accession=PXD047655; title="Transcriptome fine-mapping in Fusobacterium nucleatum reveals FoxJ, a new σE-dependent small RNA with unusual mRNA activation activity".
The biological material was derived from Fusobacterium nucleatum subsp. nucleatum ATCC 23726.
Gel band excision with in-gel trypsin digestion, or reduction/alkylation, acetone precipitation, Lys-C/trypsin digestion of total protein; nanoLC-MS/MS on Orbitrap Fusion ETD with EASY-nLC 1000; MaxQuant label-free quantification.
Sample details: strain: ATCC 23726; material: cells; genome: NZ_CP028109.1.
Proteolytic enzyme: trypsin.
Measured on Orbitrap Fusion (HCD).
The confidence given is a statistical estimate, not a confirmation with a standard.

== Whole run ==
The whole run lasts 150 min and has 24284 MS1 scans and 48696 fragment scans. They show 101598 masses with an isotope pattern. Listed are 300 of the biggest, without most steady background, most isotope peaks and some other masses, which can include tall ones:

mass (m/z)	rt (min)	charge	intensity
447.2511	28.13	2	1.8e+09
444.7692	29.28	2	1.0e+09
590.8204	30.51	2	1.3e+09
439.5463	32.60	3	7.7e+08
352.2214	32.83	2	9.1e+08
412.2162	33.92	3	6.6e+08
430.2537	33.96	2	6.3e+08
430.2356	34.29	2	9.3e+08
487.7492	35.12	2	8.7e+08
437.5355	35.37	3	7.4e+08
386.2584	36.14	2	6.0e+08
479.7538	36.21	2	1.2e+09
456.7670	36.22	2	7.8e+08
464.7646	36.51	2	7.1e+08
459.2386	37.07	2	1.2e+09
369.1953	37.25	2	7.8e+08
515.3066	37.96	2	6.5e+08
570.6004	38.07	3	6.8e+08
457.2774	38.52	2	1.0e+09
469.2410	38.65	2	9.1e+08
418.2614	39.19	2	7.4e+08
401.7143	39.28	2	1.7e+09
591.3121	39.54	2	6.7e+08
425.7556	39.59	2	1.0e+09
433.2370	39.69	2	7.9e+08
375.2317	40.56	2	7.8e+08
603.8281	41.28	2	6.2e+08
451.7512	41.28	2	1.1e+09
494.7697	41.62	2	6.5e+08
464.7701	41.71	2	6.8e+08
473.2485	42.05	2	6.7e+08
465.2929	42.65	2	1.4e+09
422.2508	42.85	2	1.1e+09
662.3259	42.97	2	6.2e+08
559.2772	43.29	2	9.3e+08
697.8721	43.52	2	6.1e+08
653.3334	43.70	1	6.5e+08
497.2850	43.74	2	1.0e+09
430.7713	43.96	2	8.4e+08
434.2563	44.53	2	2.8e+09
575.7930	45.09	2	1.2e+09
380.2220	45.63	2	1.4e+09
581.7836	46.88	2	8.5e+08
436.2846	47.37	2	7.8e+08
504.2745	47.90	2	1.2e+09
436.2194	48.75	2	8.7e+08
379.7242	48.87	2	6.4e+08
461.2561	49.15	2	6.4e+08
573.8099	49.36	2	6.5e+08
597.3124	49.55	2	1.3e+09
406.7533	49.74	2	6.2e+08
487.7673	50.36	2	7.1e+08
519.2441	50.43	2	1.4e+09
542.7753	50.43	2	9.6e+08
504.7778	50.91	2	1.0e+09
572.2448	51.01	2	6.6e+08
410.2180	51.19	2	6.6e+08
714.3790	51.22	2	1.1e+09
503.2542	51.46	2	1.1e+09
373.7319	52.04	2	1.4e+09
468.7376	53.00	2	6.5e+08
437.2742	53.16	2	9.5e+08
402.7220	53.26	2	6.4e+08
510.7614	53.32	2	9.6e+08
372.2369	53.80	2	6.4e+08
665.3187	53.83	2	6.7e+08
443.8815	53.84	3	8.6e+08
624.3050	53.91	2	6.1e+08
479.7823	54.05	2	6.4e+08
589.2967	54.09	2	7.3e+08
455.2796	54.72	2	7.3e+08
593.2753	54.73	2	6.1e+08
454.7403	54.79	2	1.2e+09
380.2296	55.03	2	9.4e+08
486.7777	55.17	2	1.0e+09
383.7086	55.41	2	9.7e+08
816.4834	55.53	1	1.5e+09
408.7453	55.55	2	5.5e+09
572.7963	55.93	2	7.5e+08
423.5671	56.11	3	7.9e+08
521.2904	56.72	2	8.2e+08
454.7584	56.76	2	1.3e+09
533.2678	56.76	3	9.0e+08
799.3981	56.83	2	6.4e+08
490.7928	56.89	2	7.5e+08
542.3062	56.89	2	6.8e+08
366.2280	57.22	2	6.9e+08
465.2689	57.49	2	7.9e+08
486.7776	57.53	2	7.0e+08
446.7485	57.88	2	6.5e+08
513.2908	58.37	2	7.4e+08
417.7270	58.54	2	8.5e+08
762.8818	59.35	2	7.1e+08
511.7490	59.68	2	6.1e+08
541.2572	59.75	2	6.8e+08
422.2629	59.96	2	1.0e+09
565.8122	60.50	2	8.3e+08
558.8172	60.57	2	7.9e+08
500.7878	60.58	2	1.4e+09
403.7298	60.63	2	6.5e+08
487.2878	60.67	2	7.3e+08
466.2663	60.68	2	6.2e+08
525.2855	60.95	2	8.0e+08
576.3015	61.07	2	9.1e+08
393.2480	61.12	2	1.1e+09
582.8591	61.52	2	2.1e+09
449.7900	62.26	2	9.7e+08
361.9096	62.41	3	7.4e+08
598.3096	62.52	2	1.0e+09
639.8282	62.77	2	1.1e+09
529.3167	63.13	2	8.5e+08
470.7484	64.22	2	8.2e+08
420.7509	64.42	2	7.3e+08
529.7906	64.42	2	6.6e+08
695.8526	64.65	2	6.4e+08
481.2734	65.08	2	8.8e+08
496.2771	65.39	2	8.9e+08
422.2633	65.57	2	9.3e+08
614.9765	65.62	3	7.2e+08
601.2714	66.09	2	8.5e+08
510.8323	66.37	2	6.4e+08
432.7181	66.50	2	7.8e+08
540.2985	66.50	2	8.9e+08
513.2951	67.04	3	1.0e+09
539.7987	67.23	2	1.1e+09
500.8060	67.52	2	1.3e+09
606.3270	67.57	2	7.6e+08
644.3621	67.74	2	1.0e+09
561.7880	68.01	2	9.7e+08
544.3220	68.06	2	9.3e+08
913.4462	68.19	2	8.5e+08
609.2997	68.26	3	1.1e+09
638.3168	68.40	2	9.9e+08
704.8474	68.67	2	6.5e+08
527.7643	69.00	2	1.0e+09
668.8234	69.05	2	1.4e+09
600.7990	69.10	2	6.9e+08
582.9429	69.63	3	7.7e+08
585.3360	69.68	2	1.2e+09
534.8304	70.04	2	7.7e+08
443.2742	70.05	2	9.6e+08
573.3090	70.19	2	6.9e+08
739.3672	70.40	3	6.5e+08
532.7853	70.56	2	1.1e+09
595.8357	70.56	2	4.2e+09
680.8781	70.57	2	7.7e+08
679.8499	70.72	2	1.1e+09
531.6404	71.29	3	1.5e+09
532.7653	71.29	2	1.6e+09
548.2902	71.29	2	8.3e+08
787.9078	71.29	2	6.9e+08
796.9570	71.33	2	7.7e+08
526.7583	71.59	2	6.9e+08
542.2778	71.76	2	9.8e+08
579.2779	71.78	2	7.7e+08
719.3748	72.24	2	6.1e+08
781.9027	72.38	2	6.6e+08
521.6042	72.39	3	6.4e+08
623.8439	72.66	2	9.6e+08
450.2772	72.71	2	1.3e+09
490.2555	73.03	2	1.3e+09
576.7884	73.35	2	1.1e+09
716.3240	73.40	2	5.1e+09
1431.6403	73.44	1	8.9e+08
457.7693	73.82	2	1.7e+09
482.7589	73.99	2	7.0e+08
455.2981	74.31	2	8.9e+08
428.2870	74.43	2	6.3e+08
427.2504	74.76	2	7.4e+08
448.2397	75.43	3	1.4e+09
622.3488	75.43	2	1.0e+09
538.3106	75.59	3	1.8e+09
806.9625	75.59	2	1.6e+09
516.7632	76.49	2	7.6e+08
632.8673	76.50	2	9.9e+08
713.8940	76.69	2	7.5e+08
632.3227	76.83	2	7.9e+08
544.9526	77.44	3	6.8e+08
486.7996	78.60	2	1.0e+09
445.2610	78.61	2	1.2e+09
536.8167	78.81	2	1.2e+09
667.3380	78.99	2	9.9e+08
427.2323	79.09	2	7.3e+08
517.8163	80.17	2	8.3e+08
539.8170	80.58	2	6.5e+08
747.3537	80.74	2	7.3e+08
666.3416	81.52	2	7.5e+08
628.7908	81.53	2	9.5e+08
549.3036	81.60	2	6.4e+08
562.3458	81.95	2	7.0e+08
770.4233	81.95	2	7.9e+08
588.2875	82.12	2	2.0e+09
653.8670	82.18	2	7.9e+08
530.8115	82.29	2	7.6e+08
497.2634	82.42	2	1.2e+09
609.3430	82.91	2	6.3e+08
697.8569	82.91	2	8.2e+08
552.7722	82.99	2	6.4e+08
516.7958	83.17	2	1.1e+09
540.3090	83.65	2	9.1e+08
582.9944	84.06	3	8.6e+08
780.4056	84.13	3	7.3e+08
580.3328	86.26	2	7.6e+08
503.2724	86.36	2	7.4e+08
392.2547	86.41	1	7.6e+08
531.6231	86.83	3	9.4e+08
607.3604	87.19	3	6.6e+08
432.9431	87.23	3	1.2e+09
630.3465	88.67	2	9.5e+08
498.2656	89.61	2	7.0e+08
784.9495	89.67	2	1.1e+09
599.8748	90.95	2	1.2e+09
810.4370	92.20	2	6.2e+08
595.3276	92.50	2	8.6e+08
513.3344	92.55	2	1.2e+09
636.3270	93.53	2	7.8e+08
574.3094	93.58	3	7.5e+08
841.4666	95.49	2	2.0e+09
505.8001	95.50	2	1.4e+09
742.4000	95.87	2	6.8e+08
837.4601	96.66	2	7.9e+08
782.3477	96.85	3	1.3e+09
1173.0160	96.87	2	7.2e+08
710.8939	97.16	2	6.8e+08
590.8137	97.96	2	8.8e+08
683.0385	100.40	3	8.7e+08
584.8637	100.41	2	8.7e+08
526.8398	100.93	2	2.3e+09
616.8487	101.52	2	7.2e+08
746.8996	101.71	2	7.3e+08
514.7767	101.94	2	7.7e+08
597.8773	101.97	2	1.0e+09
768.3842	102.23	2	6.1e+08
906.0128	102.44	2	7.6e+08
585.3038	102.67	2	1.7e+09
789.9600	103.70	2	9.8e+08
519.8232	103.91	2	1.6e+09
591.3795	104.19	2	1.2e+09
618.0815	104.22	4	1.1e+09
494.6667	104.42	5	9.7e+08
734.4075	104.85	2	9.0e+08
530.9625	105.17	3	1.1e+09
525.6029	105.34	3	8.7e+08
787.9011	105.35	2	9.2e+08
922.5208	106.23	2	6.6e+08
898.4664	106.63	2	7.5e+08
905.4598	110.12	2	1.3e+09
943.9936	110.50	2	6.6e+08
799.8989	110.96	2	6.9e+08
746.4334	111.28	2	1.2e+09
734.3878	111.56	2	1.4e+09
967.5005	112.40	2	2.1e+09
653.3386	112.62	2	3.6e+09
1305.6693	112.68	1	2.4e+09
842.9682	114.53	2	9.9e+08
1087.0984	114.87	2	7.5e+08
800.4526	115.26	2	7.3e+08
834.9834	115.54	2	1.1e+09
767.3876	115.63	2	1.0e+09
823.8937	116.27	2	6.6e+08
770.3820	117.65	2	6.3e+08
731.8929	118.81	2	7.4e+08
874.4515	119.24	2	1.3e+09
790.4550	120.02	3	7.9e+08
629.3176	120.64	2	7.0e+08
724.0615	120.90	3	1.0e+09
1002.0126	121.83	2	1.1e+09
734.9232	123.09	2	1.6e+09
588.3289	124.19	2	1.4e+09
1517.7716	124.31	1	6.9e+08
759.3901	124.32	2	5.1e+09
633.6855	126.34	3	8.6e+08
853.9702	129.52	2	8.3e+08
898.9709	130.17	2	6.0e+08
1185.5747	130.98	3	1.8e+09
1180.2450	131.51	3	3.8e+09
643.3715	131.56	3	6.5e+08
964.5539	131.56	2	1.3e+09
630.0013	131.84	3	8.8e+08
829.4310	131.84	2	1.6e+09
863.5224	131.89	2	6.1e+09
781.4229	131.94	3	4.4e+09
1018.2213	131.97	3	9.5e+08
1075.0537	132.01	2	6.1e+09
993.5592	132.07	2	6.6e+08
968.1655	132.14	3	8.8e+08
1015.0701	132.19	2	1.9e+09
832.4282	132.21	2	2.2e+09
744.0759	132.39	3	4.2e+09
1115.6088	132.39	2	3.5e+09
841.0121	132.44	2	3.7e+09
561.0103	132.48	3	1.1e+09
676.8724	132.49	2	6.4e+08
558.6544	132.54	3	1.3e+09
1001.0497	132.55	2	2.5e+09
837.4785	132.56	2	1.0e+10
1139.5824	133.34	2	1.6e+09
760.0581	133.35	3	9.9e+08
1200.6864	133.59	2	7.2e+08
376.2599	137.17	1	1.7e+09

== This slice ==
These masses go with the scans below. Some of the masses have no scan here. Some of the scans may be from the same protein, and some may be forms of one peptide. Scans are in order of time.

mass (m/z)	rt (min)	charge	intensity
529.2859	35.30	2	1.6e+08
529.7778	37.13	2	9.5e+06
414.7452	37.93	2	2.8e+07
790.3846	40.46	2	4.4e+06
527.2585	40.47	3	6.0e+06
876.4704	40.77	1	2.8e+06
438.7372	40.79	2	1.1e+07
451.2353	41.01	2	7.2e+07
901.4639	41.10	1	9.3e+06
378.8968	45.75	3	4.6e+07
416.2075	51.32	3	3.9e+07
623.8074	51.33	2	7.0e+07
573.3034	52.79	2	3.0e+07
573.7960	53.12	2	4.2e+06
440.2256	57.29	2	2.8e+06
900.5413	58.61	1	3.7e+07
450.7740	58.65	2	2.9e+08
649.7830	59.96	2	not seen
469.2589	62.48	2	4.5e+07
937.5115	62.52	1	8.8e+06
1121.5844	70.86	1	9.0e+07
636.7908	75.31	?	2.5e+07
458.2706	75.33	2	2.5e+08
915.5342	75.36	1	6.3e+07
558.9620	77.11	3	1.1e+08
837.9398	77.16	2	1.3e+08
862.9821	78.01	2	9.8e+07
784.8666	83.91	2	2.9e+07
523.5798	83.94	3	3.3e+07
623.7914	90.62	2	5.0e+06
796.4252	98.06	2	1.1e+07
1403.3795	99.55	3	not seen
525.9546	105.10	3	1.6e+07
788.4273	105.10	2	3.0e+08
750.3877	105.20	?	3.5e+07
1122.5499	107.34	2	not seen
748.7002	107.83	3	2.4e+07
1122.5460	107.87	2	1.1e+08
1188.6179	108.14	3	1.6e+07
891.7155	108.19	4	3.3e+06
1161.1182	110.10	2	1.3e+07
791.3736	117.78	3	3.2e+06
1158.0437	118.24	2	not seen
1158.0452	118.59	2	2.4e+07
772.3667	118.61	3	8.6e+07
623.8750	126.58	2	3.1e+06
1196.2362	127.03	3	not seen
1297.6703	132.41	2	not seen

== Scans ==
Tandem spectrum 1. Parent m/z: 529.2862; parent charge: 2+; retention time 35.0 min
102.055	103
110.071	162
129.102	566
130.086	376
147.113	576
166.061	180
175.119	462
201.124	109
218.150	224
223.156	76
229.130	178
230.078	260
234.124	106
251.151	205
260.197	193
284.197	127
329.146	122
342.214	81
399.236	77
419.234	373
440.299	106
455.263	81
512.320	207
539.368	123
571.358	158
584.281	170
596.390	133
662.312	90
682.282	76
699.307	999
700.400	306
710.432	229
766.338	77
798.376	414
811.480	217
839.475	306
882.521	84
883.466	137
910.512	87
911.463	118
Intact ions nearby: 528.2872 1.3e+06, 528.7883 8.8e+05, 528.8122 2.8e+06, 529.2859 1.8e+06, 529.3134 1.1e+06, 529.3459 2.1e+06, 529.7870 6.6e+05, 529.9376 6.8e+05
Peptide: RTPNDDVLK, probability 0.99
Source protein: Outer membrane protein, OMP85 family (HMPREF0397_1768, D5REY3)
Fragment ions:
129.102: y1-H2O
130.086: y1-NH3
147.113: y1
260.197: y2
584.281: b5
682.282: b6-NH3
699.307: b6
798.376: b7
883.466: a8
911.463: b8
Looks chimeric with: RVLAVGNEAK, charge 2, m/z 528.81; its peaks: y2 218.150, b4 440.299, b5 539.368, b6 596.390, b7 710.432, b8 839.475, b9 910.512

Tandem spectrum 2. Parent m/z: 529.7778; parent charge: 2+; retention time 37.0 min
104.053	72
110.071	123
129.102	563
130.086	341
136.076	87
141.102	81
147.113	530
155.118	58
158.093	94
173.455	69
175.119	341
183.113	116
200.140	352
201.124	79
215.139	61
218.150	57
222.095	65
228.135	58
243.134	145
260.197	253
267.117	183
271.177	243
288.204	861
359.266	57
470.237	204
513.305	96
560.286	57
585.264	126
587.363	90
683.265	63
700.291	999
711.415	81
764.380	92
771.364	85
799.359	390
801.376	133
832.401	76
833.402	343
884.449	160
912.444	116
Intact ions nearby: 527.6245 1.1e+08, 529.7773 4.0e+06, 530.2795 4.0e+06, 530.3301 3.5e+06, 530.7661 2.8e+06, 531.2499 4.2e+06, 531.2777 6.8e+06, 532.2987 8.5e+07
Against scan 1, this peptide measures about 0.98 Da heavier. Shared peaks include scan 1's y1 and y2. Moved by the same mass: scan 1's b5 to 585.264, b6 to 700.291, b7 to 799.359, b8 to 912.444.
Peptide: RTPN(+0.98)DDVLK, probability 0.98
Source protein: Outer membrane protein, OMP85 family (HMPREF0397_1768, D5REY3)
Fragment ions:
129.102: y1-H2O
130.086: y1-NH3
147.113: y1
260.197: y2
359.266: y3
470.237: b4
585.264: b5
683.265: b6-NH3
700.291: b6
771.364: a7
799.359: b7
884.449: a8
912.444: b8

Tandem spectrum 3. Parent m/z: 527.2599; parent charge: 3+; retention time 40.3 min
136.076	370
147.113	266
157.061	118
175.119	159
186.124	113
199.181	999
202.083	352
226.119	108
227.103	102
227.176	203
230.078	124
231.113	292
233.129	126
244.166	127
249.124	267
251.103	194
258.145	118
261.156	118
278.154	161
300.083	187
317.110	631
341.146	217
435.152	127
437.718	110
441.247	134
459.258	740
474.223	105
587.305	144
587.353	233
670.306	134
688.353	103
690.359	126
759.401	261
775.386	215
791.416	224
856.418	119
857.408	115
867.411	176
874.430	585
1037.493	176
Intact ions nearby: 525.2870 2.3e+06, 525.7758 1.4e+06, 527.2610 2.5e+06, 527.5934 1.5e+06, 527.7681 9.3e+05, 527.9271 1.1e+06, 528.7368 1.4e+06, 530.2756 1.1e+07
Peptide: LLSNDYN(+0.98)GDKPTNK, probability 0.99
Source protein: Rhodanese-like protein (HMPREF0397_1546, D5REB1)
Fragment ions:
136.076: immonium Y
147.113: y1
199.181: a2
202.083: SN internal
227.176: b2
230.078: ND internal
261.156: y2
317.110: SND internal
437.718: y8++
441.247: y4-H2O
459.258: y4
587.353: y5
759.401: y7
856.418: y8-H2O
857.408: y8-NH3
874.430: y8
1037.493: y9

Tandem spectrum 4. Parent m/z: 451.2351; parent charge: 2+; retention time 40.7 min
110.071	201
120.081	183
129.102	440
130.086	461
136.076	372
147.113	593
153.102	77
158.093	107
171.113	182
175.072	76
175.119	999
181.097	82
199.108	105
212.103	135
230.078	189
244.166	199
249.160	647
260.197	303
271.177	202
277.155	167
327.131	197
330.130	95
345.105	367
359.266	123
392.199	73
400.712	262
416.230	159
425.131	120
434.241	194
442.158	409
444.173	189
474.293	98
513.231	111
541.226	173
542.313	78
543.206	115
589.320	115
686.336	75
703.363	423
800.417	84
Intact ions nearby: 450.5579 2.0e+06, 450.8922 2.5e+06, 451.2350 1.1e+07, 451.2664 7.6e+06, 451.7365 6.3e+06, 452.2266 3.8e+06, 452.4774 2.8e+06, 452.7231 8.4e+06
Relative to scan 1, the neutral mass is about 156.10 Da lighter. Shared peaks include scan 1's y1 and y2. Shifted by that mass: scan 1's b6 to 543.206 (b5 here).
Peptide: TPNDDVLK, probability 0.99
Source protein: Outer membrane protein, OMP85 family (HMPREF0397_1768, D5REY3)
Fragment ions:
129.102: y1-H2O
130.086: y1-NH3
147.113: y1
171.113: a2
181.097: b2-H2O
199.108: b2
260.197: y2
327.131: PND internal
330.130: DDV internal
345.105: NDD internal
359.266: y3
392.199: y7-NH3++
400.712: y7++
442.158: PNDD internal
444.173: NDDV internal
474.293: y4
541.226: PNDDV internal
543.206: b5
589.320: y5
686.336: y6-NH3
703.363: y6
800.417: y7

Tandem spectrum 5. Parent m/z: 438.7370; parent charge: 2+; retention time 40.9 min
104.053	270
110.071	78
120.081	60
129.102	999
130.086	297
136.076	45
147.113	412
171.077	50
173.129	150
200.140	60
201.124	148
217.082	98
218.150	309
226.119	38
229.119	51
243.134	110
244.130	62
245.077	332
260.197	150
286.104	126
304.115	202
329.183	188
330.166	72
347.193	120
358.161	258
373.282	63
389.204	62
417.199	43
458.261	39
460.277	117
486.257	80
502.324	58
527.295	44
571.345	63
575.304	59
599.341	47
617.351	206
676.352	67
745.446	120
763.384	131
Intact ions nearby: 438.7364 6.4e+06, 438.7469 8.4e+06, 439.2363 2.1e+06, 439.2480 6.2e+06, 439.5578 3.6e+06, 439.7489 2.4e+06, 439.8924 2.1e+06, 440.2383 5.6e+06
Peptide: ISTDIEAK, probability 0.99
Source protein: Rhodanese-like protein (HMPREF0397_1546, D5REB1)
Fragment ions:
129.102: y1-H2O
130.086: y1-NH3
147.113: y1
173.129: a2
200.140: y2-H2O
201.124: b2
218.150: y2
286.104: STD-H2O internal
304.115: STD internal
329.183: y3-H2O
330.166: y3-NH3
347.193: y3
358.161: DIE internal
389.204: a4
417.199: b4
460.277: y4
575.304: y5
676.352: y6
763.384: y7
Looks chimeric with: MKDELLK, charge 2, m/z 438.75; its peaks: y2 260.197, y3 373.282, y4 502.324, y5 617.351, y6 745.446

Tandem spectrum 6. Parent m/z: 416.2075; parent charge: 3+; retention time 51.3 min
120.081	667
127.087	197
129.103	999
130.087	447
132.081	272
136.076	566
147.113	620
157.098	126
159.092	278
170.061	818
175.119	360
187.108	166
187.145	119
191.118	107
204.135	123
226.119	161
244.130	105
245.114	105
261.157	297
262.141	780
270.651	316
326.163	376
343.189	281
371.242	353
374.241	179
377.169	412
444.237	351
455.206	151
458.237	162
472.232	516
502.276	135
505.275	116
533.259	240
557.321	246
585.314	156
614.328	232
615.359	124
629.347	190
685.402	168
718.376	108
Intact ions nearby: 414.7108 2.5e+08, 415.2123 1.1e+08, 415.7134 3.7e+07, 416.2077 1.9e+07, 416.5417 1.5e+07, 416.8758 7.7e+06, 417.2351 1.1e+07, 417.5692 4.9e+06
Peptide: WREIEGVDDK, probability 0.99
Source protein: Outer membrane protein, OMP85 family (HMPREF0397_1768, D5REY3)
Fragment ions:
129.103: y1-H2O
130.087: y1-NH3
147.113: y1
159.092: immonium W
244.130: y2-H2O
245.114: y2-NH3
262.141: y2
326.163: b2-NH3
343.189: b2
377.169: y3
444.237: a3
455.206: b3-NH3
472.232: b3
533.259: y5
557.321: a4
585.314: b4

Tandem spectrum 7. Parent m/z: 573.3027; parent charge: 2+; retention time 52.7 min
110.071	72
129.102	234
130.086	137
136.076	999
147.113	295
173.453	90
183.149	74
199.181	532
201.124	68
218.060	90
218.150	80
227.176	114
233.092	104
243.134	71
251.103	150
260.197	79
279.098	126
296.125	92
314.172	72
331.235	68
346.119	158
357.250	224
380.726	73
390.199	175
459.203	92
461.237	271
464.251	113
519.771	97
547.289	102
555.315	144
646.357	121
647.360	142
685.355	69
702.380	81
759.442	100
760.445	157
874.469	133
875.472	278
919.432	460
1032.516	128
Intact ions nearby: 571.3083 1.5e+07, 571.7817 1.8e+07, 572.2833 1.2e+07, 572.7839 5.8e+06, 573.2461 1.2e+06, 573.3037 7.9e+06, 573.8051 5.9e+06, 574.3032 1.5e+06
Peptide: ILGC(+57.02)QIANEK, probability 0.99
Source protein: Rhodanese-like protein (HMPREF0397_1546, D5REB1)
Fragment ions:
129.102: y1-H2O
130.086: y1-NH3
147.113: y1
199.181: a2
227.176: b2
346.119: GC(+57.02)Q internal
390.199: y3
459.203: LGC(+57.02)Q internal
461.237: y4
685.355: y6-NH3
702.380: y6
919.432: y8
1032.516: y9

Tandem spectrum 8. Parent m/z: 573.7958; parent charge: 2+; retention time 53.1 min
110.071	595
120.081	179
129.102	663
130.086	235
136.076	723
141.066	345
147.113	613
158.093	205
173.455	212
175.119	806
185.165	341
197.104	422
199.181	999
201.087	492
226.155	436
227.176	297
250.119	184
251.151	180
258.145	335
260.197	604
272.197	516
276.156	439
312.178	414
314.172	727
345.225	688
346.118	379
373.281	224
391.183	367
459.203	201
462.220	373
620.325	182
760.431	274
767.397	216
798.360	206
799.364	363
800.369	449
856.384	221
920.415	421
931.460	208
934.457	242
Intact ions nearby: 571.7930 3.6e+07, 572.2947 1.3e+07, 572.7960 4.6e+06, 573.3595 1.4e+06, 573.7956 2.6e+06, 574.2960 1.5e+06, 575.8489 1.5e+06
Against scan 7, the neutral mass is about 0.99 Da heavier. The peaks in common include scan 7's b2 and y1. Shifted by that mass: scan 7's y3 to 391.183, y4 to 462.220, y8 to 920.415.
Peptide: ILGC(+57.02)QIAN(+0.98)EK, probability 0.99
Source protein: Rhodanese-like protein (HMPREF0397_1546, D5REB1)
Fragment ions:
129.102: y1-H2O
130.086: y1-NH3
147.113: y1
199.181: a2
227.176: b2
258.145: y2-H2O
276.156: y2
346.118: GC(+57.02)Q internal
391.183: y3
459.203: LGC(+57.02)Q internal
462.220: y4
920.415: y8

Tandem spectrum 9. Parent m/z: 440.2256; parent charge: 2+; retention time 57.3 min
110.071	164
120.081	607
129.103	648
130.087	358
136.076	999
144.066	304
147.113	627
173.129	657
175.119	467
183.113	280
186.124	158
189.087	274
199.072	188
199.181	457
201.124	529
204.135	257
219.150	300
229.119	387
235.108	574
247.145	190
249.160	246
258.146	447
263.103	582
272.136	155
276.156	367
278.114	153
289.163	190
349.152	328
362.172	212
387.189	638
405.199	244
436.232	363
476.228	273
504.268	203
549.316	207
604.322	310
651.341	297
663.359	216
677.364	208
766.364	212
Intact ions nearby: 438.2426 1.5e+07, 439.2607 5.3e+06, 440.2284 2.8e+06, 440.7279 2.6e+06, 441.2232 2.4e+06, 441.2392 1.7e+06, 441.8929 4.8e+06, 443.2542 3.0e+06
Peptide: IDFVEEK, probability 0.99
Source protein: Rhodanese-like protein (HMPREF0397_1546, D5REB1)
Fragment ions:
120.081: immonium F
129.103: y1-H2O
130.087: y1-NH3
147.113: y1
201.124: a2
229.119: b2
258.146: y2-H2O
276.156: y2
362.172: DFV internal
387.189: y3-H2O
405.199: y3
504.268: y4
651.341: y5
766.364: y6

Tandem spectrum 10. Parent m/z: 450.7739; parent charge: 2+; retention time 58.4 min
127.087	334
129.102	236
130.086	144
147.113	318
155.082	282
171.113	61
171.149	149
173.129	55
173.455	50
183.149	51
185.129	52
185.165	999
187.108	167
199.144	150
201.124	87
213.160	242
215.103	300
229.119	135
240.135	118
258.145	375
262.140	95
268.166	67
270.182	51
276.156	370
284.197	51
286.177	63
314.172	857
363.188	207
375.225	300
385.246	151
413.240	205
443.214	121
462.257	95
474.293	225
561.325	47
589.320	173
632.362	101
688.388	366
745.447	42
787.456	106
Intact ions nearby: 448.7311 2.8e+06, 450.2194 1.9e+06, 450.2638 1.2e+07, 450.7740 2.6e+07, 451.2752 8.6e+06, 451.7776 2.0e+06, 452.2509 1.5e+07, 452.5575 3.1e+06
Peptide: IVVDVVEK, probability 0.99
Source protein: Outer membrane protein, OMP85 family (HMPREF0397_1768, D5REY3)
Fragment ions:
129.102: y1-H2O
130.086: y1-NH3
147.113: y1
171.149: VV-CO internal
185.165: a2
187.108: VD-CO internal
199.144: VV internal
201.124: VE-CO internal
213.160: b2
215.103: VD internal
229.119: VE internal
258.145: y2-H2O
276.156: y2
314.172: VVD internal
375.225: y3
413.240: VVDV internal
443.214: DVVE internal
474.293: y4
589.320: y5
688.388: y6
787.456: y7

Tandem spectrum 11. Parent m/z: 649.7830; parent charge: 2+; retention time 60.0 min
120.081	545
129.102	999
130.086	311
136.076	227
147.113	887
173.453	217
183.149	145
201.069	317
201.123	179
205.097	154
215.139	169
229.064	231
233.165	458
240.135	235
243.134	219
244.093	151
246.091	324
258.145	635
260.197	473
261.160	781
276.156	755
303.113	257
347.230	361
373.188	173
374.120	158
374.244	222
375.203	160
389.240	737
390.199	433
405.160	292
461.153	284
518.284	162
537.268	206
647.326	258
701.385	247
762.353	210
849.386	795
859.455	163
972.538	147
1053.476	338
Peptide: MNGFSDEEIEK, probability 0.99
Source protein: Rhodanese-like protein (HMPREF0397_1546, D5REB1)
Fragment ions:
120.081: immonium F
129.102: y1-H2O
130.086: y1-NH3
147.113: y1
205.097: GF internal
215.139: EI-CO internal
229.064: b2-NH3
243.134: EI internal
246.091: b2
258.145: y2-H2O
276.156: y2
303.113: b3
374.120: DEE internal
389.240: y3
461.153: SDEE internal
518.284: y4
647.326: y5
762.353: y6
849.386: y7
1053.476: y9

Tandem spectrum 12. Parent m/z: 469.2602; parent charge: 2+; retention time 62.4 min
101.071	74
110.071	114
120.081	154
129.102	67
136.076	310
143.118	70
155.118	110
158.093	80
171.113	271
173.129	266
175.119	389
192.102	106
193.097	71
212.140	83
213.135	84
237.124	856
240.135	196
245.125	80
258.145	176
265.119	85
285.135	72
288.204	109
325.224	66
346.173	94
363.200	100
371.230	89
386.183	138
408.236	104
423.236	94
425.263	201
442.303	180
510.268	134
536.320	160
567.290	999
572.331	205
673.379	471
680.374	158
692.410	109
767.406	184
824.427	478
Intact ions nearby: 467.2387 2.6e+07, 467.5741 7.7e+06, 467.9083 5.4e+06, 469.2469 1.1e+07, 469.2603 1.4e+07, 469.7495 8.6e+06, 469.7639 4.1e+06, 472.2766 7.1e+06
Peptide: LGSIGFTSR, probability 0.99
Source protein: Rhodanese-like protein (HMPREF0397_1546, D5REB1)
Fragment ions:
120.081: immonium F
143.118: a2
158.093: y1-NH3
171.113: b2
175.119: y1
240.135: b3-H2O
245.125: y2-NH3
258.145: b3
346.173: y3-NH3
363.200: y3
371.230: b4
510.268: y4
567.290: y5
680.374: y6
767.406: y7
824.427: y8

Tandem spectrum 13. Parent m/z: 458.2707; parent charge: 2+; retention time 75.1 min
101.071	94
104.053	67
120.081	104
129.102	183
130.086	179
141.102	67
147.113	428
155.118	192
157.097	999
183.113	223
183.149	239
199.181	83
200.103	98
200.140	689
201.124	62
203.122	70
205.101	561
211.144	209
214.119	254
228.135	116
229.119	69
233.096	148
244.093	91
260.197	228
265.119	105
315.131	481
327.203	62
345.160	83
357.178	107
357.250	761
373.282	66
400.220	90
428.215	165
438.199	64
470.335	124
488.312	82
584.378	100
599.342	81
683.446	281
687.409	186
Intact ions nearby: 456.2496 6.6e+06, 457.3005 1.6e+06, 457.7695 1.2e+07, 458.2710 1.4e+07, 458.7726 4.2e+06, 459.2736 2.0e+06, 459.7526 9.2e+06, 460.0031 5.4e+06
Peptide: TMVNLPIK, probability 0.99
Source protein: Outer membrane protein, OMP85 family (HMPREF0397_1768, D5REY3)
Fragment ions:
104.053: immonium M
129.102: y1-H2O
130.086: y1-NH3
147.113: y1
205.101: a2
233.096: b2
260.197: y2
327.203: VNL internal
345.160: MVN internal
357.250: y3
470.335: y4
584.378: y5
683.446: y6

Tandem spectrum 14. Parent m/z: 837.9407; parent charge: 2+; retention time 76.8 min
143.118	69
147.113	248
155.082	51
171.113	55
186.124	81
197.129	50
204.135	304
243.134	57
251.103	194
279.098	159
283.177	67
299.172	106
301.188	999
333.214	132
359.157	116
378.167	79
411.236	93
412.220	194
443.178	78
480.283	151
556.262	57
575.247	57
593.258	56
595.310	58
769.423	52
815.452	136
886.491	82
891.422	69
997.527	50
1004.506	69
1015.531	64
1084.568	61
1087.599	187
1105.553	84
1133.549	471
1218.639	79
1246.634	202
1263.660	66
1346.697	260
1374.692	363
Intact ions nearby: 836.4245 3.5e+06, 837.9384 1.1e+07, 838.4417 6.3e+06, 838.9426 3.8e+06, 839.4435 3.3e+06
Peptide: DYVIDREIEIQPGK, probability 0.99
Source protein: Outer membrane protein, OMP85 family (HMPREF0397_1768, D5REY3)
Fragment ions:
147.113: y1
155.082: PG internal
186.124: y2-H2O
204.135: y2
243.134: EI internal
251.103: a2
279.098: b2
283.177: y3-H2O
301.188: y3
378.167: b3
411.236: y4-H2O
412.220: y4-NH3
891.422: b7
1004.506: b8
1105.553: a9
1133.549: b9
1218.639: a10
1246.634: b10
1346.697: a11
1374.692: b11

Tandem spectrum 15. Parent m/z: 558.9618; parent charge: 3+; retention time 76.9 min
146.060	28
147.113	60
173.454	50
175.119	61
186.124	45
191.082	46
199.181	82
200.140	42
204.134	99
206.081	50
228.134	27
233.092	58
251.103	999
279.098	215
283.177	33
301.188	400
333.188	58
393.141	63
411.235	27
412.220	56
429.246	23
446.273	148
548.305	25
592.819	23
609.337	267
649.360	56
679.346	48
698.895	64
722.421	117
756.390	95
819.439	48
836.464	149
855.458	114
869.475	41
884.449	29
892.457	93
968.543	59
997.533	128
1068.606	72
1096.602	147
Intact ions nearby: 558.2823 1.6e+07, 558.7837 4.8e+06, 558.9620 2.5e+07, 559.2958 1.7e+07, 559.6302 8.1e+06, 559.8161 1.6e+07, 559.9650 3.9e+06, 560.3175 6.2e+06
Same neutral mass as scan 14, in a different charge state and at about the same time. Shared peaks include scan 14's b2, y1, y2 and y3.
Peptide: DYVIDREIEIQPGK, probability 0.99
Source protein: Outer membrane protein, OMP85 family (HMPREF0397_1768, D5REY3)
Fragment ions:
147.113: y1
186.124: y2-H2O
204.134: y2
251.103: a2
279.098: b2
283.177: y3-H2O
301.188: y3
411.235: y4-H2O
412.220: y4-NH3
429.246: y4
592.819: y10++
649.360: y11++
698.895: y12++
Looks chimeric with: DYNLYLSAR, charge 2, m/z 557.78; its peaks: y1 175.119, y3 333.188, b3 393.141, y4 446.273, y5 609.337, y6 722.421, y7 836.464

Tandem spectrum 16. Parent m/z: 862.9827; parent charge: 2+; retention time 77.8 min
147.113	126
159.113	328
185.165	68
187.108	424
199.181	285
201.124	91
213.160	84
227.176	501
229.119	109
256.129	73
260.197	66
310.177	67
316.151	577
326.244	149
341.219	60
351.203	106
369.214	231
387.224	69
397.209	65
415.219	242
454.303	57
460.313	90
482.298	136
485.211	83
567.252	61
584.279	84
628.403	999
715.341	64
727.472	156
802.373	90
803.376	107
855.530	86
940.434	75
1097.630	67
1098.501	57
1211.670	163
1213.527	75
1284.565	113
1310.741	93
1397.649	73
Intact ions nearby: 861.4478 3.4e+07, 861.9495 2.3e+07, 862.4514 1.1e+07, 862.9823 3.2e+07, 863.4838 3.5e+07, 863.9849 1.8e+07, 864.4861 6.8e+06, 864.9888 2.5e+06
Peptide: SVEVVNNQQVPASLIK, probability 0.99
Source protein: Outer membrane protein, OMP85 family (HMPREF0397_1768, D5REY3)
Fragment ions:
147.113: y1
159.113: a2
187.108: b2
199.181: LI-CO internal
201.124: SL internal
227.176: LI internal
229.119: VE internal
256.129: PAS internal
260.197: y2
316.151: b3
369.214: PASL internal
387.224: a4
397.209: b4-H2O
415.219: b4
460.313: y4
482.298: PASLI internal
485.211: NNQQ internal
628.403: y6
727.472: y7
855.530: y8
1097.630: y10
1211.670: y11
1310.741: y12

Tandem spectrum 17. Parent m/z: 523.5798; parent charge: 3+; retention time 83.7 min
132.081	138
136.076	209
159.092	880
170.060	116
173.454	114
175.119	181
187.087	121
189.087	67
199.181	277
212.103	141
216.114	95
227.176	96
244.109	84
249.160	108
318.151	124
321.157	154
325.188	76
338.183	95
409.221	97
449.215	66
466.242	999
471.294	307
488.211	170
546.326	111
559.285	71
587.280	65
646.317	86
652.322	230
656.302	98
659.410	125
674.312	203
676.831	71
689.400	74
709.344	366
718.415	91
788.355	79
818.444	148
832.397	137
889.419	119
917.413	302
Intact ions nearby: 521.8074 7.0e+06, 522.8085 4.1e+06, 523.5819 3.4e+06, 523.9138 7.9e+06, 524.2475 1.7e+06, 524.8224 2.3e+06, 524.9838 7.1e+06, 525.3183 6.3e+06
Peptide: DTDRVSWGWGAYR, probability 0.99
Source protein: Outer membrane protein, OMP85 family (HMPREF0397_1768, D5REY3)
Fragment ions:
136.076: immonium Y
159.092: immonium W
175.119: y1
189.087: a2
216.114: WG-CO internal
244.109: WG internal
318.151: y5-NH3++
321.157: y2-NH3
338.183: y2
409.221: y3
449.215: y4-NH3
466.242: y4
488.211: b4
559.285: a5
587.280: b5
646.317: a6
652.322: y5
656.302: b6-H2O
674.312: b6
676.831: y11++
709.344: y6
889.419: a8
917.413: b8

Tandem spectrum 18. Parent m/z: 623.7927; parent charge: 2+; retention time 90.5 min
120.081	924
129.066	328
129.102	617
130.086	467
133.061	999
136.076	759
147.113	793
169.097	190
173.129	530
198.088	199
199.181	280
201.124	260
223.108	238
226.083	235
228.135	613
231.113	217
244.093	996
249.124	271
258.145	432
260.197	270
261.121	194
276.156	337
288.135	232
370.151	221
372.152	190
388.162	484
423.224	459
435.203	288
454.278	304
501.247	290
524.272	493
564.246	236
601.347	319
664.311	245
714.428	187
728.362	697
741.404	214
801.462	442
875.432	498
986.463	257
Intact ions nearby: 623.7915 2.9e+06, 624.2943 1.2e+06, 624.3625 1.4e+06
Peptide: NQEFGFTFEK, probability 0.95
Source protein: Outer membrane protein, OMP85 family (HMPREF0397_1768, D5REY3) (or a close relative)
Fragment ions:
120.081: immonium F
129.102: y1-H2O
130.086: y1-NH3
147.113: y1
226.083: b2-NH3
258.145: y2-H2O
276.156: y2
372.152: b3
423.224: y3
524.272: y4
728.362: y6
875.432: y7
986.463: y8-H2O

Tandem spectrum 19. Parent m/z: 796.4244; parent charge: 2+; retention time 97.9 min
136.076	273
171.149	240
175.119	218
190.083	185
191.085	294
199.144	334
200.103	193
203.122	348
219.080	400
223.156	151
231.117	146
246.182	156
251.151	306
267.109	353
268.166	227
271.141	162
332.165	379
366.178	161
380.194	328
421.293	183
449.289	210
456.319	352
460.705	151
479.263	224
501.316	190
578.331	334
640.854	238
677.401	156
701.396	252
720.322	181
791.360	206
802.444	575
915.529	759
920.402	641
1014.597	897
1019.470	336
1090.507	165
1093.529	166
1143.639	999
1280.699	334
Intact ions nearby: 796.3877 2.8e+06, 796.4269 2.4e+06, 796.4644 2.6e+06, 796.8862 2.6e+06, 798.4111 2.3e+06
Peptide: M(+15.99)ALSFEVVENPIVK, probability 0.90
Source protein: Outer membrane protein, OMP85 family (HMPREF0397_1768, D5REY3)
Fragment ions:
191.085: a2
219.080: b2
246.182: y2
268.166: b3-CH4SO
332.165: b3
456.319: y4
578.331: y10-H2O++
Looks chimeric with: VVLHEVLTAELAAAR, charge 2, m/z 796.46; its peaks: y1 175.119, b2 199.144, b4 449.289, y5 501.316, b6 677.401, y7 701.396, y8 802.444, y9 915.529, y10 1014.597, y11 1143.639, y12 1280.699

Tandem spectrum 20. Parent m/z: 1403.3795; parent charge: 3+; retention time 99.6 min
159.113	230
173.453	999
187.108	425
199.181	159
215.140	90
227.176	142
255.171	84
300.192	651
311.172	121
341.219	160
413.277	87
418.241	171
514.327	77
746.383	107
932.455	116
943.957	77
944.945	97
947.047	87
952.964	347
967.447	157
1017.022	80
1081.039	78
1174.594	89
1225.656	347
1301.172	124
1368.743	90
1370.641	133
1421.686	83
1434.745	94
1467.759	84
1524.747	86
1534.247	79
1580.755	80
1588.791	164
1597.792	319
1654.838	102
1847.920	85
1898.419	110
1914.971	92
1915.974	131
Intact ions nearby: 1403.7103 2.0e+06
Peptide: SVIITGNN(+0.98)TIPTSTIMSELTTKPGSVQNYNNLREDRDK, probability 0.30 or SVIITGN(+0.98)NTIPTSTIMSELTTKPGSVQNYNNLREDRDK, probability 0.25 or something unlisted, probability 0.45
Source protein: Outer membrane protein, OMP85 family (HMPREF0397_1768, D5REY3), if the peptide is right
Fragment ions (best match):
159.113: a2
187.108: b2
199.181: II-CO internal
215.140: IT internal
227.176: II internal
300.192: b3
413.277: b4
418.241: y3
514.327: b5
943.957: y16-H2O++
952.964: y16++
1017.022: y17++
1174.594: y20++
1434.745: b28-H2O++
1588.791: y28-H2O++
1597.792: y28++
1847.920: y33++
1898.419: y34++

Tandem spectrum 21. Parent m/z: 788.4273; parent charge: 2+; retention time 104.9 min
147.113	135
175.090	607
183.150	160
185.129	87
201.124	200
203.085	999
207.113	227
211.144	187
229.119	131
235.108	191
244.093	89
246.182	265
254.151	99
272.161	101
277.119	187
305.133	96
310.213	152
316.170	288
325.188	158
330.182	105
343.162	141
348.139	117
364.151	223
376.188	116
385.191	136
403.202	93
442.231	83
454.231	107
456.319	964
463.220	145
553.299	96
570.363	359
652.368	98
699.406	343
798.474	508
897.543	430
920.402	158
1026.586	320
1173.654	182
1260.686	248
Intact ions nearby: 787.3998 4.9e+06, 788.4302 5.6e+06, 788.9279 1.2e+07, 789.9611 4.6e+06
Relative to scan 19, the neutral mass is about 15.99 Da lighter. Recurring here: scan 19's y2 and y4. Moved by the same mass: scan 19's b2 to 203.085, b3 to 316.170.
Peptide: MALSFEVVENPIVK, probability 0.99
Source protein: Outer membrane protein, OMP85 family (HMPREF0397_1768, D5REY3)
Fragment ions:
147.113: y1
175.090: a2
183.150: PI-CO internal
185.129: AL internal
201.124: LS internal
203.085: b2
207.113: SF-CO internal
211.144: PI internal
229.119: EV internal
235.108: SF internal
244.093: EN internal
246.182: y2
254.151: ALS-H2O internal
272.161: ALS internal
277.119: FE internal
310.213: PIV internal
316.170: b3
325.188: NPI internal
343.162: VEN internal
364.151: SFE internal
376.188: FEV internal
385.191: b4-H2O
403.202: b4
442.231: VVEN internal
454.231: ENPI internal
456.319: y4
463.220: SFEV internal
570.363: y5
699.406: y6
798.474: y7
897.543: y8
1026.586: y9
1173.654: y10
1260.686: y11

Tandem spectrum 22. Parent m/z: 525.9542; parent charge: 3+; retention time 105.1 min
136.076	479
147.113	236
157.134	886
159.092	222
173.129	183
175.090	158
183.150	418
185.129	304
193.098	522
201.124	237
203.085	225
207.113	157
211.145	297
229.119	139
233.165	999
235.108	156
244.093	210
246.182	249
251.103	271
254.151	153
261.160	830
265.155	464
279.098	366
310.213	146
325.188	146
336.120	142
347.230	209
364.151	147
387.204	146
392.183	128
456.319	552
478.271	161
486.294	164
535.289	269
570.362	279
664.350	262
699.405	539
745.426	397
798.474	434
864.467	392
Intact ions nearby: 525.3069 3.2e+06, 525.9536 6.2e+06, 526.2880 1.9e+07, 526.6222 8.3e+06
Same neutral mass as scan 21, in a different charge state and at about the same time. Recurring here: that scan's b2, y1, y2, y4, y5, y6 and y7.
Peptide: MALSFEVVENPIVK, probability 0.99
Source protein: Outer membrane protein, OMP85 family (HMPREF0397_1768, D5REY3)
Fragment ions:
147.113: y1
175.090: a2
203.085: b2
246.182: y2
310.213: PIV internal
325.188: NPI internal
364.151: SFE internal
456.319: y4
570.362: y5
699.405: y6
798.474: y7
Looks chimeric with: ALSLWMSIK, charge 2, m/z 524.80; its peaks: b2 185.129, y3 347.230, y4 478.271, y5 664.350, y7 864.467

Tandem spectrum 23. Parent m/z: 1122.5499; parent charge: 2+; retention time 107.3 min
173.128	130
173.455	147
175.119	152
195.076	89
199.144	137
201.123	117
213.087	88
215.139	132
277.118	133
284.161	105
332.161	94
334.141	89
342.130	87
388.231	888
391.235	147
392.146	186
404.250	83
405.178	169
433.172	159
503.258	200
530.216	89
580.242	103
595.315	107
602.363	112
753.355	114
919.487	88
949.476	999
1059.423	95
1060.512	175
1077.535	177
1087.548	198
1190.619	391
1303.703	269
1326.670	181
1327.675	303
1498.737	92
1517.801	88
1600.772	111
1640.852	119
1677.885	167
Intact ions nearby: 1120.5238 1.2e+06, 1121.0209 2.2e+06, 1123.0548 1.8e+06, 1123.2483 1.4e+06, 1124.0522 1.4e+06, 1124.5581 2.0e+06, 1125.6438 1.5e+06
Peptide: ETGYFEDVILQPVSYDGGVR, probability 0.90
Source protein: Outer membrane protein, OMP85 family (HMPREF0397_1768, D5REY3)
Fragment ions:
175.119: y1
213.087: b2-H2O
277.118: FE internal
284.161: PVS internal
388.231: y4
392.146: FED internal
433.172: b4-H2O
503.258: y5
580.242: b5-H2O
753.355: y7
949.476: y9
1060.512: y10-NH3
1077.535: y10
1190.619: y11
1303.703: y12
1517.801: y14

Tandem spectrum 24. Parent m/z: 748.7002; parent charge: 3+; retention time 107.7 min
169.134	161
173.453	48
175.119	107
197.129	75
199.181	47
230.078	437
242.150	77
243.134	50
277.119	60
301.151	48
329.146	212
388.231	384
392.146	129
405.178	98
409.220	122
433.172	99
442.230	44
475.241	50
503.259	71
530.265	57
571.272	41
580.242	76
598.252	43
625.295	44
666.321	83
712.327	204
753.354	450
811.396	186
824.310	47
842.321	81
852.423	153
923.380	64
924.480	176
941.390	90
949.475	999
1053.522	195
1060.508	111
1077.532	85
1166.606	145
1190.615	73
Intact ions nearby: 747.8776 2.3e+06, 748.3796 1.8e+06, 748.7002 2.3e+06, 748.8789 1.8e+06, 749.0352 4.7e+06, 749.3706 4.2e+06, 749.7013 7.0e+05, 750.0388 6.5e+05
Same neutral mass as scan 23, at another charge and at about the same time. Shared peaks include scan 23's y1, y4, y5, y7, y9, y10 and y11.
Peptide: ETGYFEDVILQPVSYDGGVR, probability 0.99
Source protein: Outer membrane protein, OMP85 family (HMPREF0397_1768, D5REY3)
Fragment ions:
169.134: PV-CO internal
175.119: y1
197.129: PV internal
230.078: DGG internal
242.150: LQ internal
277.119: FE internal
329.146: DGGV internal
388.231: y4
392.146: FED internal
433.172: b4-H2O
475.241: y9++
503.259: y5
530.265: y10-H2O++
580.242: b5-H2O
598.252: b5
666.321: y6
753.354: y7
824.310: b7-H2O
842.321: b7
852.423: y8
923.380: b8-H2O
941.390: b8
949.475: y9
1060.508: y10-NH3
1077.532: y10
1190.615: y11

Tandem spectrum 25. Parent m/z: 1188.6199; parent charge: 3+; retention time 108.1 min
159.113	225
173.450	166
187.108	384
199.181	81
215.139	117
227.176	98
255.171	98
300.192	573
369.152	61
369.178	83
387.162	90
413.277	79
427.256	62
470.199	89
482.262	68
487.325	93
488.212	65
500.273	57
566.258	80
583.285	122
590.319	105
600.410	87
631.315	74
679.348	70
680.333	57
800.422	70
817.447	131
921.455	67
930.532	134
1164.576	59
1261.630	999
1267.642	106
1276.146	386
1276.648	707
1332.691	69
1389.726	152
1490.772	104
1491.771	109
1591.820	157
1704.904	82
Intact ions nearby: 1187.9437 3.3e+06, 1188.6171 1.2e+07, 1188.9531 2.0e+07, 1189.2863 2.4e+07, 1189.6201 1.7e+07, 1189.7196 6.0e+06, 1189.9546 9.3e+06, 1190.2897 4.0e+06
Peptide: SVIITGNNTIPTSTIMSELTTKPGSVQNYNNLR, probability 0.90
Source protein: Outer membrane protein, OMP85 family (HMPREF0397_1768, D5REY3)
Fragment ions:
159.113: a2
187.108: b2
199.181: II-CO internal
215.139: IT internal
227.176: II internal
300.192: b3
387.162: TGNN internal
413.277: b4
500.273: PTSTI internal
583.285: PGSVQN internal
631.315: y11++
679.348: y5
921.455: y7
1164.576: y10
1261.630: y11
1267.642: y23-NH3++
1276.146: y23++
1276.648: y23++ isotope
1332.691: y24++
1389.726: y12
1490.772: y13
1491.771: y13 isotope
1591.820: y14
1704.904: y15

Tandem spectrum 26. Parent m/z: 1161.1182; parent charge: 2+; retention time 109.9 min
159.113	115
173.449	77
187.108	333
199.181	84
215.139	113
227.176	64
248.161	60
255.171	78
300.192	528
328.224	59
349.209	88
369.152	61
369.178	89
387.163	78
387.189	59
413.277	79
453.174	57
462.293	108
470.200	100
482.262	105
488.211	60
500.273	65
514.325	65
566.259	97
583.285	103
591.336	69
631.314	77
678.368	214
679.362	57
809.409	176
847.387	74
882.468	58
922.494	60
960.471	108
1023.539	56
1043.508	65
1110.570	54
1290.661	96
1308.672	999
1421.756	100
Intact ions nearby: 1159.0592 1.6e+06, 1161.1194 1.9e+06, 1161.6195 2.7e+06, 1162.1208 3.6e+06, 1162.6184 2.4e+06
Against scan 25, this peptide measures about 1242.62 Da lighter. The peaks in common include that scan's b2, b3 and b4. Shifted by that mass: that scan's y13 to 248.161 (y2 here), y14 to 349.209 (y3 here), y15 to 462.293 (y4 here).
Peptide: SVIITGNNTIPTSTIMSELTTK, probability 0.99
Source protein: Outer membrane protein, OMP85 family (HMPREF0397_1768, D5REY3)
Fragment ions:
159.113: a2
187.108: b2
199.181: II-CO internal
215.139: IT internal
227.176: II internal
248.161: y2
300.192: b3
328.224: IIT internal
349.209: y3
387.163: TGNN internal
387.189: PTST internal
413.277: b4
462.293: y4
500.273: PTSTI internal
514.325: b5
591.336: y5
631.314: PTSTIM internal
678.368: y6
809.409: y7
882.468: b9-H2O
922.494: y8
1023.539: y9
1110.570: y10
1290.661: y12-H2O
1308.672: y12
1421.756: y13

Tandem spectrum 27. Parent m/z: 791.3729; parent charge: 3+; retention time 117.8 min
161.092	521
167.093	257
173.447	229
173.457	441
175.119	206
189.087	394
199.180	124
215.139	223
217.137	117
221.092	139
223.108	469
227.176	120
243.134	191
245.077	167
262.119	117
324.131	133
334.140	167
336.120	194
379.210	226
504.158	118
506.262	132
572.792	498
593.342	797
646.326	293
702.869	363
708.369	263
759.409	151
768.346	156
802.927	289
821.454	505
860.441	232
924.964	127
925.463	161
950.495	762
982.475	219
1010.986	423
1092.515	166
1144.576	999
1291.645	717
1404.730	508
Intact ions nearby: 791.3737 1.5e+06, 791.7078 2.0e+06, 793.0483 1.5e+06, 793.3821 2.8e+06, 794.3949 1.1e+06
Peptide: TSYGDEDSILFH(+57.02)EIDTIGFR, probability 0.90
Source protein: Outer membrane protein, OMP85 family (HMPREF0397_1768, D5REY3)
Fragment ions:
161.092: a2
175.119: y1
189.087: b2
199.180: IL-CO internal
215.139: TI internal
221.092: YG internal
227.176: IL internal
243.134: EI internal
245.077: DE internal
324.131: H(+57.02)E internal
334.140: b3-H2O
336.120: YGD internal
379.210: y3
572.792: y9++
593.342: y5
646.326: y10++
702.869: y11++
708.369: y6
759.409: y12++
802.927: y13++
821.454: y7
860.441: y14++
924.964: y15++
925.463: y15++ isotope
950.495: y8
982.475: y16++
1010.986: y17++
1092.515: y18++
1144.576: y9
1291.645: y10
1404.730: y11

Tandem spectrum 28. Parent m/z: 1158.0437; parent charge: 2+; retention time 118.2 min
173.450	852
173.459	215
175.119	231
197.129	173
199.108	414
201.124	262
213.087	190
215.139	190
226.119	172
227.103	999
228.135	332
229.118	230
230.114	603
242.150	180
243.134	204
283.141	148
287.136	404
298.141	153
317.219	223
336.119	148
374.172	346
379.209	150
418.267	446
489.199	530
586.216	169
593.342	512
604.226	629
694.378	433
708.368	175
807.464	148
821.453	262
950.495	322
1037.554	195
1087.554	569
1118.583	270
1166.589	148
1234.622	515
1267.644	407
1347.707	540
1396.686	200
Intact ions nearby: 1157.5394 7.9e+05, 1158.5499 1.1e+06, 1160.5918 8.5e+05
Against scan 27, the neutral mass is about 57.02 Da lighter. Shared peaks include scan 27's y1, y3, y5, y6, y7 and y8. Moved by the same mass: that scan's y9 to 1087.554, y10 to 1234.622, y11 to 1347.707.
Peptide: TSYGDEDSILFHEIDTIGFR, probability 0.90
Source protein: Outer membrane protein, OMP85 family (HMPREF0397_1768, D5REY3)
Fragment ions:
175.119: y1
336.119: YGD internal
379.209: y3
593.342: y5
708.368: y6
821.453: y7
950.495: y8
1087.554: y9
1234.622: y10
1347.707: y11
Looks chimeric with: EAPEFDDLETETEIFETGIK, charge 2, m/z 1157.04; its peaks: b3 298.141, y3 317.219, y4 418.267, y6 694.378, y7 807.464, y9 1037.554, y10 1166.589, y11 1267.644, y12 1396.686

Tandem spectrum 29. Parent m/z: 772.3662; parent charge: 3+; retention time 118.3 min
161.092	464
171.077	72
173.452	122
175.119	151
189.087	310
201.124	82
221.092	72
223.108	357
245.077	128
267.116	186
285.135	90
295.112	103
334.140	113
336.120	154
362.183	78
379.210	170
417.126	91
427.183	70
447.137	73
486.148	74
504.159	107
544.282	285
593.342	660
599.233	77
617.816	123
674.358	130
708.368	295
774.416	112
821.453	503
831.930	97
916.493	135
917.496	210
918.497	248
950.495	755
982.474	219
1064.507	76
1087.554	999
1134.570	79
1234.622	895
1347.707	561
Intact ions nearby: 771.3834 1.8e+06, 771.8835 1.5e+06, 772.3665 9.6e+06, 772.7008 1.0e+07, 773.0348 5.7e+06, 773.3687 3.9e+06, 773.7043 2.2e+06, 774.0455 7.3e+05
The same neutral mass as scan 28, in a different charge state and at about the same time. The peaks in common include that scan's y3, y5, y6, y7, y8, y9, y10 and y11.
Peptide: TSYGDEDSILFHEIDTIGFR, probability 0.99
Source protein: Outer membrane protein, OMP85 family (HMPREF0397_1768, D5REY3)
Fragment ions:
161.092: a2
171.077: b2-H2O
175.119: y1
189.087: b2
201.124: SI internal
221.092: YG internal
245.077: DE internal
285.135: FH internal
334.140: b3-H2O
336.120: YGD internal
362.183: y3-NH3
379.210: y3
417.126: GDED internal
447.137: DEDS internal
544.282: y9++
593.342: y5
617.816: y10++
674.358: y11++
708.368: y6
774.416: y13++
821.453: y7
831.930: y14++
950.495: y8
982.474: y17++
1087.554: y9
1234.622: y10
1347.707: y11

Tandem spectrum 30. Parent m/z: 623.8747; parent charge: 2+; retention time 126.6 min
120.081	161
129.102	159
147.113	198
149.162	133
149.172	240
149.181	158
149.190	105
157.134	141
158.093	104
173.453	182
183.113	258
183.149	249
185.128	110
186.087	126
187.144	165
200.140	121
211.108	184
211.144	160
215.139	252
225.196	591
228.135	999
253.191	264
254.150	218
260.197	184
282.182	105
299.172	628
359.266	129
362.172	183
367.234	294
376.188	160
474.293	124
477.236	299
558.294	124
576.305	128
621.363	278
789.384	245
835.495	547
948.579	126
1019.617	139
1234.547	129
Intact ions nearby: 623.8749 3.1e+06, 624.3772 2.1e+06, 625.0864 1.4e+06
Peptide: LNAITIFDVLK, probability 0.99
Source protein: Sodium/pantothenate symporter (panF, D5RAU9)
Fragment ions:
120.081: immonium F
129.102: y1-H2O
147.113: y1
157.134: AI-CO internal
158.093: NA-CO internal
185.128: AI internal
186.087: NA internal
187.144: IT-CO internal
200.140: a2
211.108: b2-NH3
215.139: IT internal
228.135: b2
260.197: y2
299.172: b3
359.266: y3
362.172: FDV internal
376.188: IFD internal
474.293: y4
477.236: TIFD internal
621.363: y5
835.495: y7
948.579: y8
1019.617: y9

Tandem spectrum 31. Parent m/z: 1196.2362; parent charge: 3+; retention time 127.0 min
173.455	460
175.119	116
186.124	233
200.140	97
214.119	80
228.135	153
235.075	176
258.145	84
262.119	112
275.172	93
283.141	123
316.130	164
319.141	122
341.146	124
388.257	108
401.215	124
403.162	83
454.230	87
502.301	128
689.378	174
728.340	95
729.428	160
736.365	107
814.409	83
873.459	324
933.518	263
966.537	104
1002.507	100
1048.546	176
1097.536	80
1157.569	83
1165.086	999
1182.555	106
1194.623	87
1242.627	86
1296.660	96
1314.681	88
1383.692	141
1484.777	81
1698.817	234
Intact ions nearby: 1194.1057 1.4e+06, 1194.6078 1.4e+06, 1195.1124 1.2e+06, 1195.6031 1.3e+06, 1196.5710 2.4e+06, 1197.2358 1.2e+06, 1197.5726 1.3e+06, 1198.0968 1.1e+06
Peptide: no reliable match

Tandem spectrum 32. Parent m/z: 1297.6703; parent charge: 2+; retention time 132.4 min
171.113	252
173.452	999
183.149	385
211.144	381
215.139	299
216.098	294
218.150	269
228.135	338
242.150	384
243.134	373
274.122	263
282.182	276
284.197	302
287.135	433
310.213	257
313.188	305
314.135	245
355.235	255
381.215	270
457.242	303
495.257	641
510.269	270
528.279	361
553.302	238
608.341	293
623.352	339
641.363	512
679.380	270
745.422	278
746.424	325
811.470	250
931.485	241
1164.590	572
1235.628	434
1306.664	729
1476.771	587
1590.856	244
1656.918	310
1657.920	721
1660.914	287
Peptide: VNPTDNEWNPDILNILALNVMAK, probability 0.60 or something unlisted, probability 0.40
Source protein: Rhodanese-like protein (HMPREF0397_1546, D5REB1), if the peptide is right
Fragment ions:
218.150: y2
746.424: y7

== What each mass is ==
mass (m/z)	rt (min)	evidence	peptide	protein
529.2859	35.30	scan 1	RTPNDDVLK	Outer membrane protein, OMP85 family (D5REY3)
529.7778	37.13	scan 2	RTPN(+0.98)DDVLK	Outer membrane protein, OMP85 family (D5REY3)
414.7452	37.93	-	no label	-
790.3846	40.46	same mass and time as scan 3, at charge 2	LLSNDYN(+0.98)GDKPTNK	Rhodanese-like protein (D5REB1)
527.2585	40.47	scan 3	LLSNDYN(+0.98)GDKPTNK	Rhodanese-like protein (D5REB1)
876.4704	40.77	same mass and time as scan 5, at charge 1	ISTDIEAK	Rhodanese-like protein (D5REB1)
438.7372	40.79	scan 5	ISTDIEAK	Rhodanese-like protein (D5REB1)
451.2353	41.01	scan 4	TPNDDVLK	Outer membrane protein, OMP85 family (D5REY3)
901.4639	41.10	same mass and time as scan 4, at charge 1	TPNDDVLK	Outer membrane protein, OMP85 family (D5REY3)
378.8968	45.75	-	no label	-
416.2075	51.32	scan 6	WREIEGVDDK	Outer membrane protein, OMP85 family (D5REY3)
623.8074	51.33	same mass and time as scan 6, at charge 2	WREIEGVDDK	Outer membrane protein, OMP85 family (D5REY3)
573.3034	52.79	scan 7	ILGC(+57.02)QIANEK	Rhodanese-like protein (D5REB1)
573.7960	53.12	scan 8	ILGC(+57.02)QIAN(+0.98)EK	Rhodanese-like protein (D5REB1)
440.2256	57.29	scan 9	IDFVEEK	Rhodanese-like protein (D5REB1)
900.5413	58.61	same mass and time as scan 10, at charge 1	IVVDVVEK	Outer membrane protein, OMP85 family (D5REY3)
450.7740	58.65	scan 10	IVVDVVEK	Outer membrane protein, OMP85 family (D5REY3)
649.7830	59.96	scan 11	MNGFSDEEIEK	Rhodanese-like protein (D5REB1)
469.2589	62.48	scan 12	LGSIGFTSR	Rhodanese-like protein (D5REB1)
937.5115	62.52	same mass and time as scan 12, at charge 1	LGSIGFTSR	Rhodanese-like protein (D5REB1)
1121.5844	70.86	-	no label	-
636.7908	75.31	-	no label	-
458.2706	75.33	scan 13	TMVNLPIK	Outer membrane protein, OMP85 family (D5REY3)
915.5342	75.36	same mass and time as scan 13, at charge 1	TMVNLPIK	Outer membrane protein, OMP85 family (D5REY3)
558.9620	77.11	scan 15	DYVIDREIEIQPGK	Outer membrane protein, OMP85 family (D5REY3)
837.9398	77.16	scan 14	DYVIDREIEIQPGK	Outer membrane protein, OMP85 family (D5REY3)
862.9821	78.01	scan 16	SVEVVNNQQVPASLIK	Outer membrane protein, OMP85 family (D5REY3)
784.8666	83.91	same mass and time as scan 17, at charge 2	DTDRVSWGWGAYR	Outer membrane protein, OMP85 family (D5REY3)
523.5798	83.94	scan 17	DTDRVSWGWGAYR	Outer membrane protein, OMP85 family (D5REY3)
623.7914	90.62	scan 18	NQEFGFTFEK	Outer membrane protein, OMP85 family (D5REY3) (or a close relative)
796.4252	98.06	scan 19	M(+15.99)ALSFEVVENPIVK	Outer membrane protein, OMP85 family (D5REY3)
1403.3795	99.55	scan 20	SVIITGNN(+0.98)TIPTSTIMSELTTKPGSVQNYNNLREDRDK (only a guess)	Outer membrane protein, OMP85 family (D5REY3), if the peptide is right
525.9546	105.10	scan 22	MALSFEVVENPIVK	Outer membrane protein, OMP85 family (D5REY3)
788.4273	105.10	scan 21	MALSFEVVENPIVK	Outer membrane protein, OMP85 family (D5REY3)
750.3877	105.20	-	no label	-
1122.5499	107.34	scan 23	ETGYFEDVILQPVSYDGGVR	Outer membrane protein, OMP85 family (D5REY3)
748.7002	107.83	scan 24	ETGYFEDVILQPVSYDGGVR	Outer membrane protein, OMP85 family (D5REY3)
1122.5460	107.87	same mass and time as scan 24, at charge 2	ETGYFEDVILQPVSYDGGVR	Outer membrane protein, OMP85 family (D5REY3)
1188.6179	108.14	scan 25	SVIITGNNTIPTSTIMSELTTKPGSVQNYNNLR	Outer membrane protein, OMP85 family (D5REY3)
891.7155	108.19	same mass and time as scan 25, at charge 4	SVIITGNNTIPTSTIMSELTTKPGSVQNYNNLR	Outer membrane protein, OMP85 family (D5REY3)
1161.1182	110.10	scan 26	SVIITGNNTIPTSTIMSELTTK	Outer membrane protein, OMP85 family (D5REY3)
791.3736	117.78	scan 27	TSYGDEDSILFH(+57.02)EIDTIGFR	Outer membrane protein, OMP85 family (D5REY3)
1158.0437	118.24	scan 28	TSYGDEDSILFHEIDTIGFR	Outer membrane protein, OMP85 family (D5REY3)
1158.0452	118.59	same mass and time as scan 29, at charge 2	TSYGDEDSILFHEIDTIGFR	Outer membrane protein, OMP85 family (D5REY3)
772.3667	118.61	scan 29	TSYGDEDSILFHEIDTIGFR	Outer membrane protein, OMP85 family (D5REY3)
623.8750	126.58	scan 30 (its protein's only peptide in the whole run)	LNAITIFDVLK	panF (rests on one peptide)
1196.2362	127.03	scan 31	no label	-
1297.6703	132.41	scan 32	VNPTDNEWNPDILNILALNVMAK (uncertain)	Rhodanese-like protein (D5REB1), if the peptide is right

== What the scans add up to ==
- Scans 1, 2, 4, 6, 10, 13, 14, 15, 16, 17, 18, 19, 21, 22, 23, 24, 25, 26, 27, 28 and 29: 14 peptides of Outer membrane protein, OMP85 family (HMPREF0397_1768, D5REY3). These scans cover residues 24-47, 72-99, 186-232, 289-297, 300-313, 391-400, 419-451 and 498-507 of its 702 residues. 1 of the peptides could also come from a close relative. Scan 20 may belong here too.
- Scans 3, 5, 7, 8, 9, 11 and 12: 6 peptides of Rhodanese-like protein (HMPREF0397_1546, D5REB1). These scans cover residues 26-36, 60-68, 75-95, 110-119 and 172-179 of its 287 residues. Scan 32 may belong here too.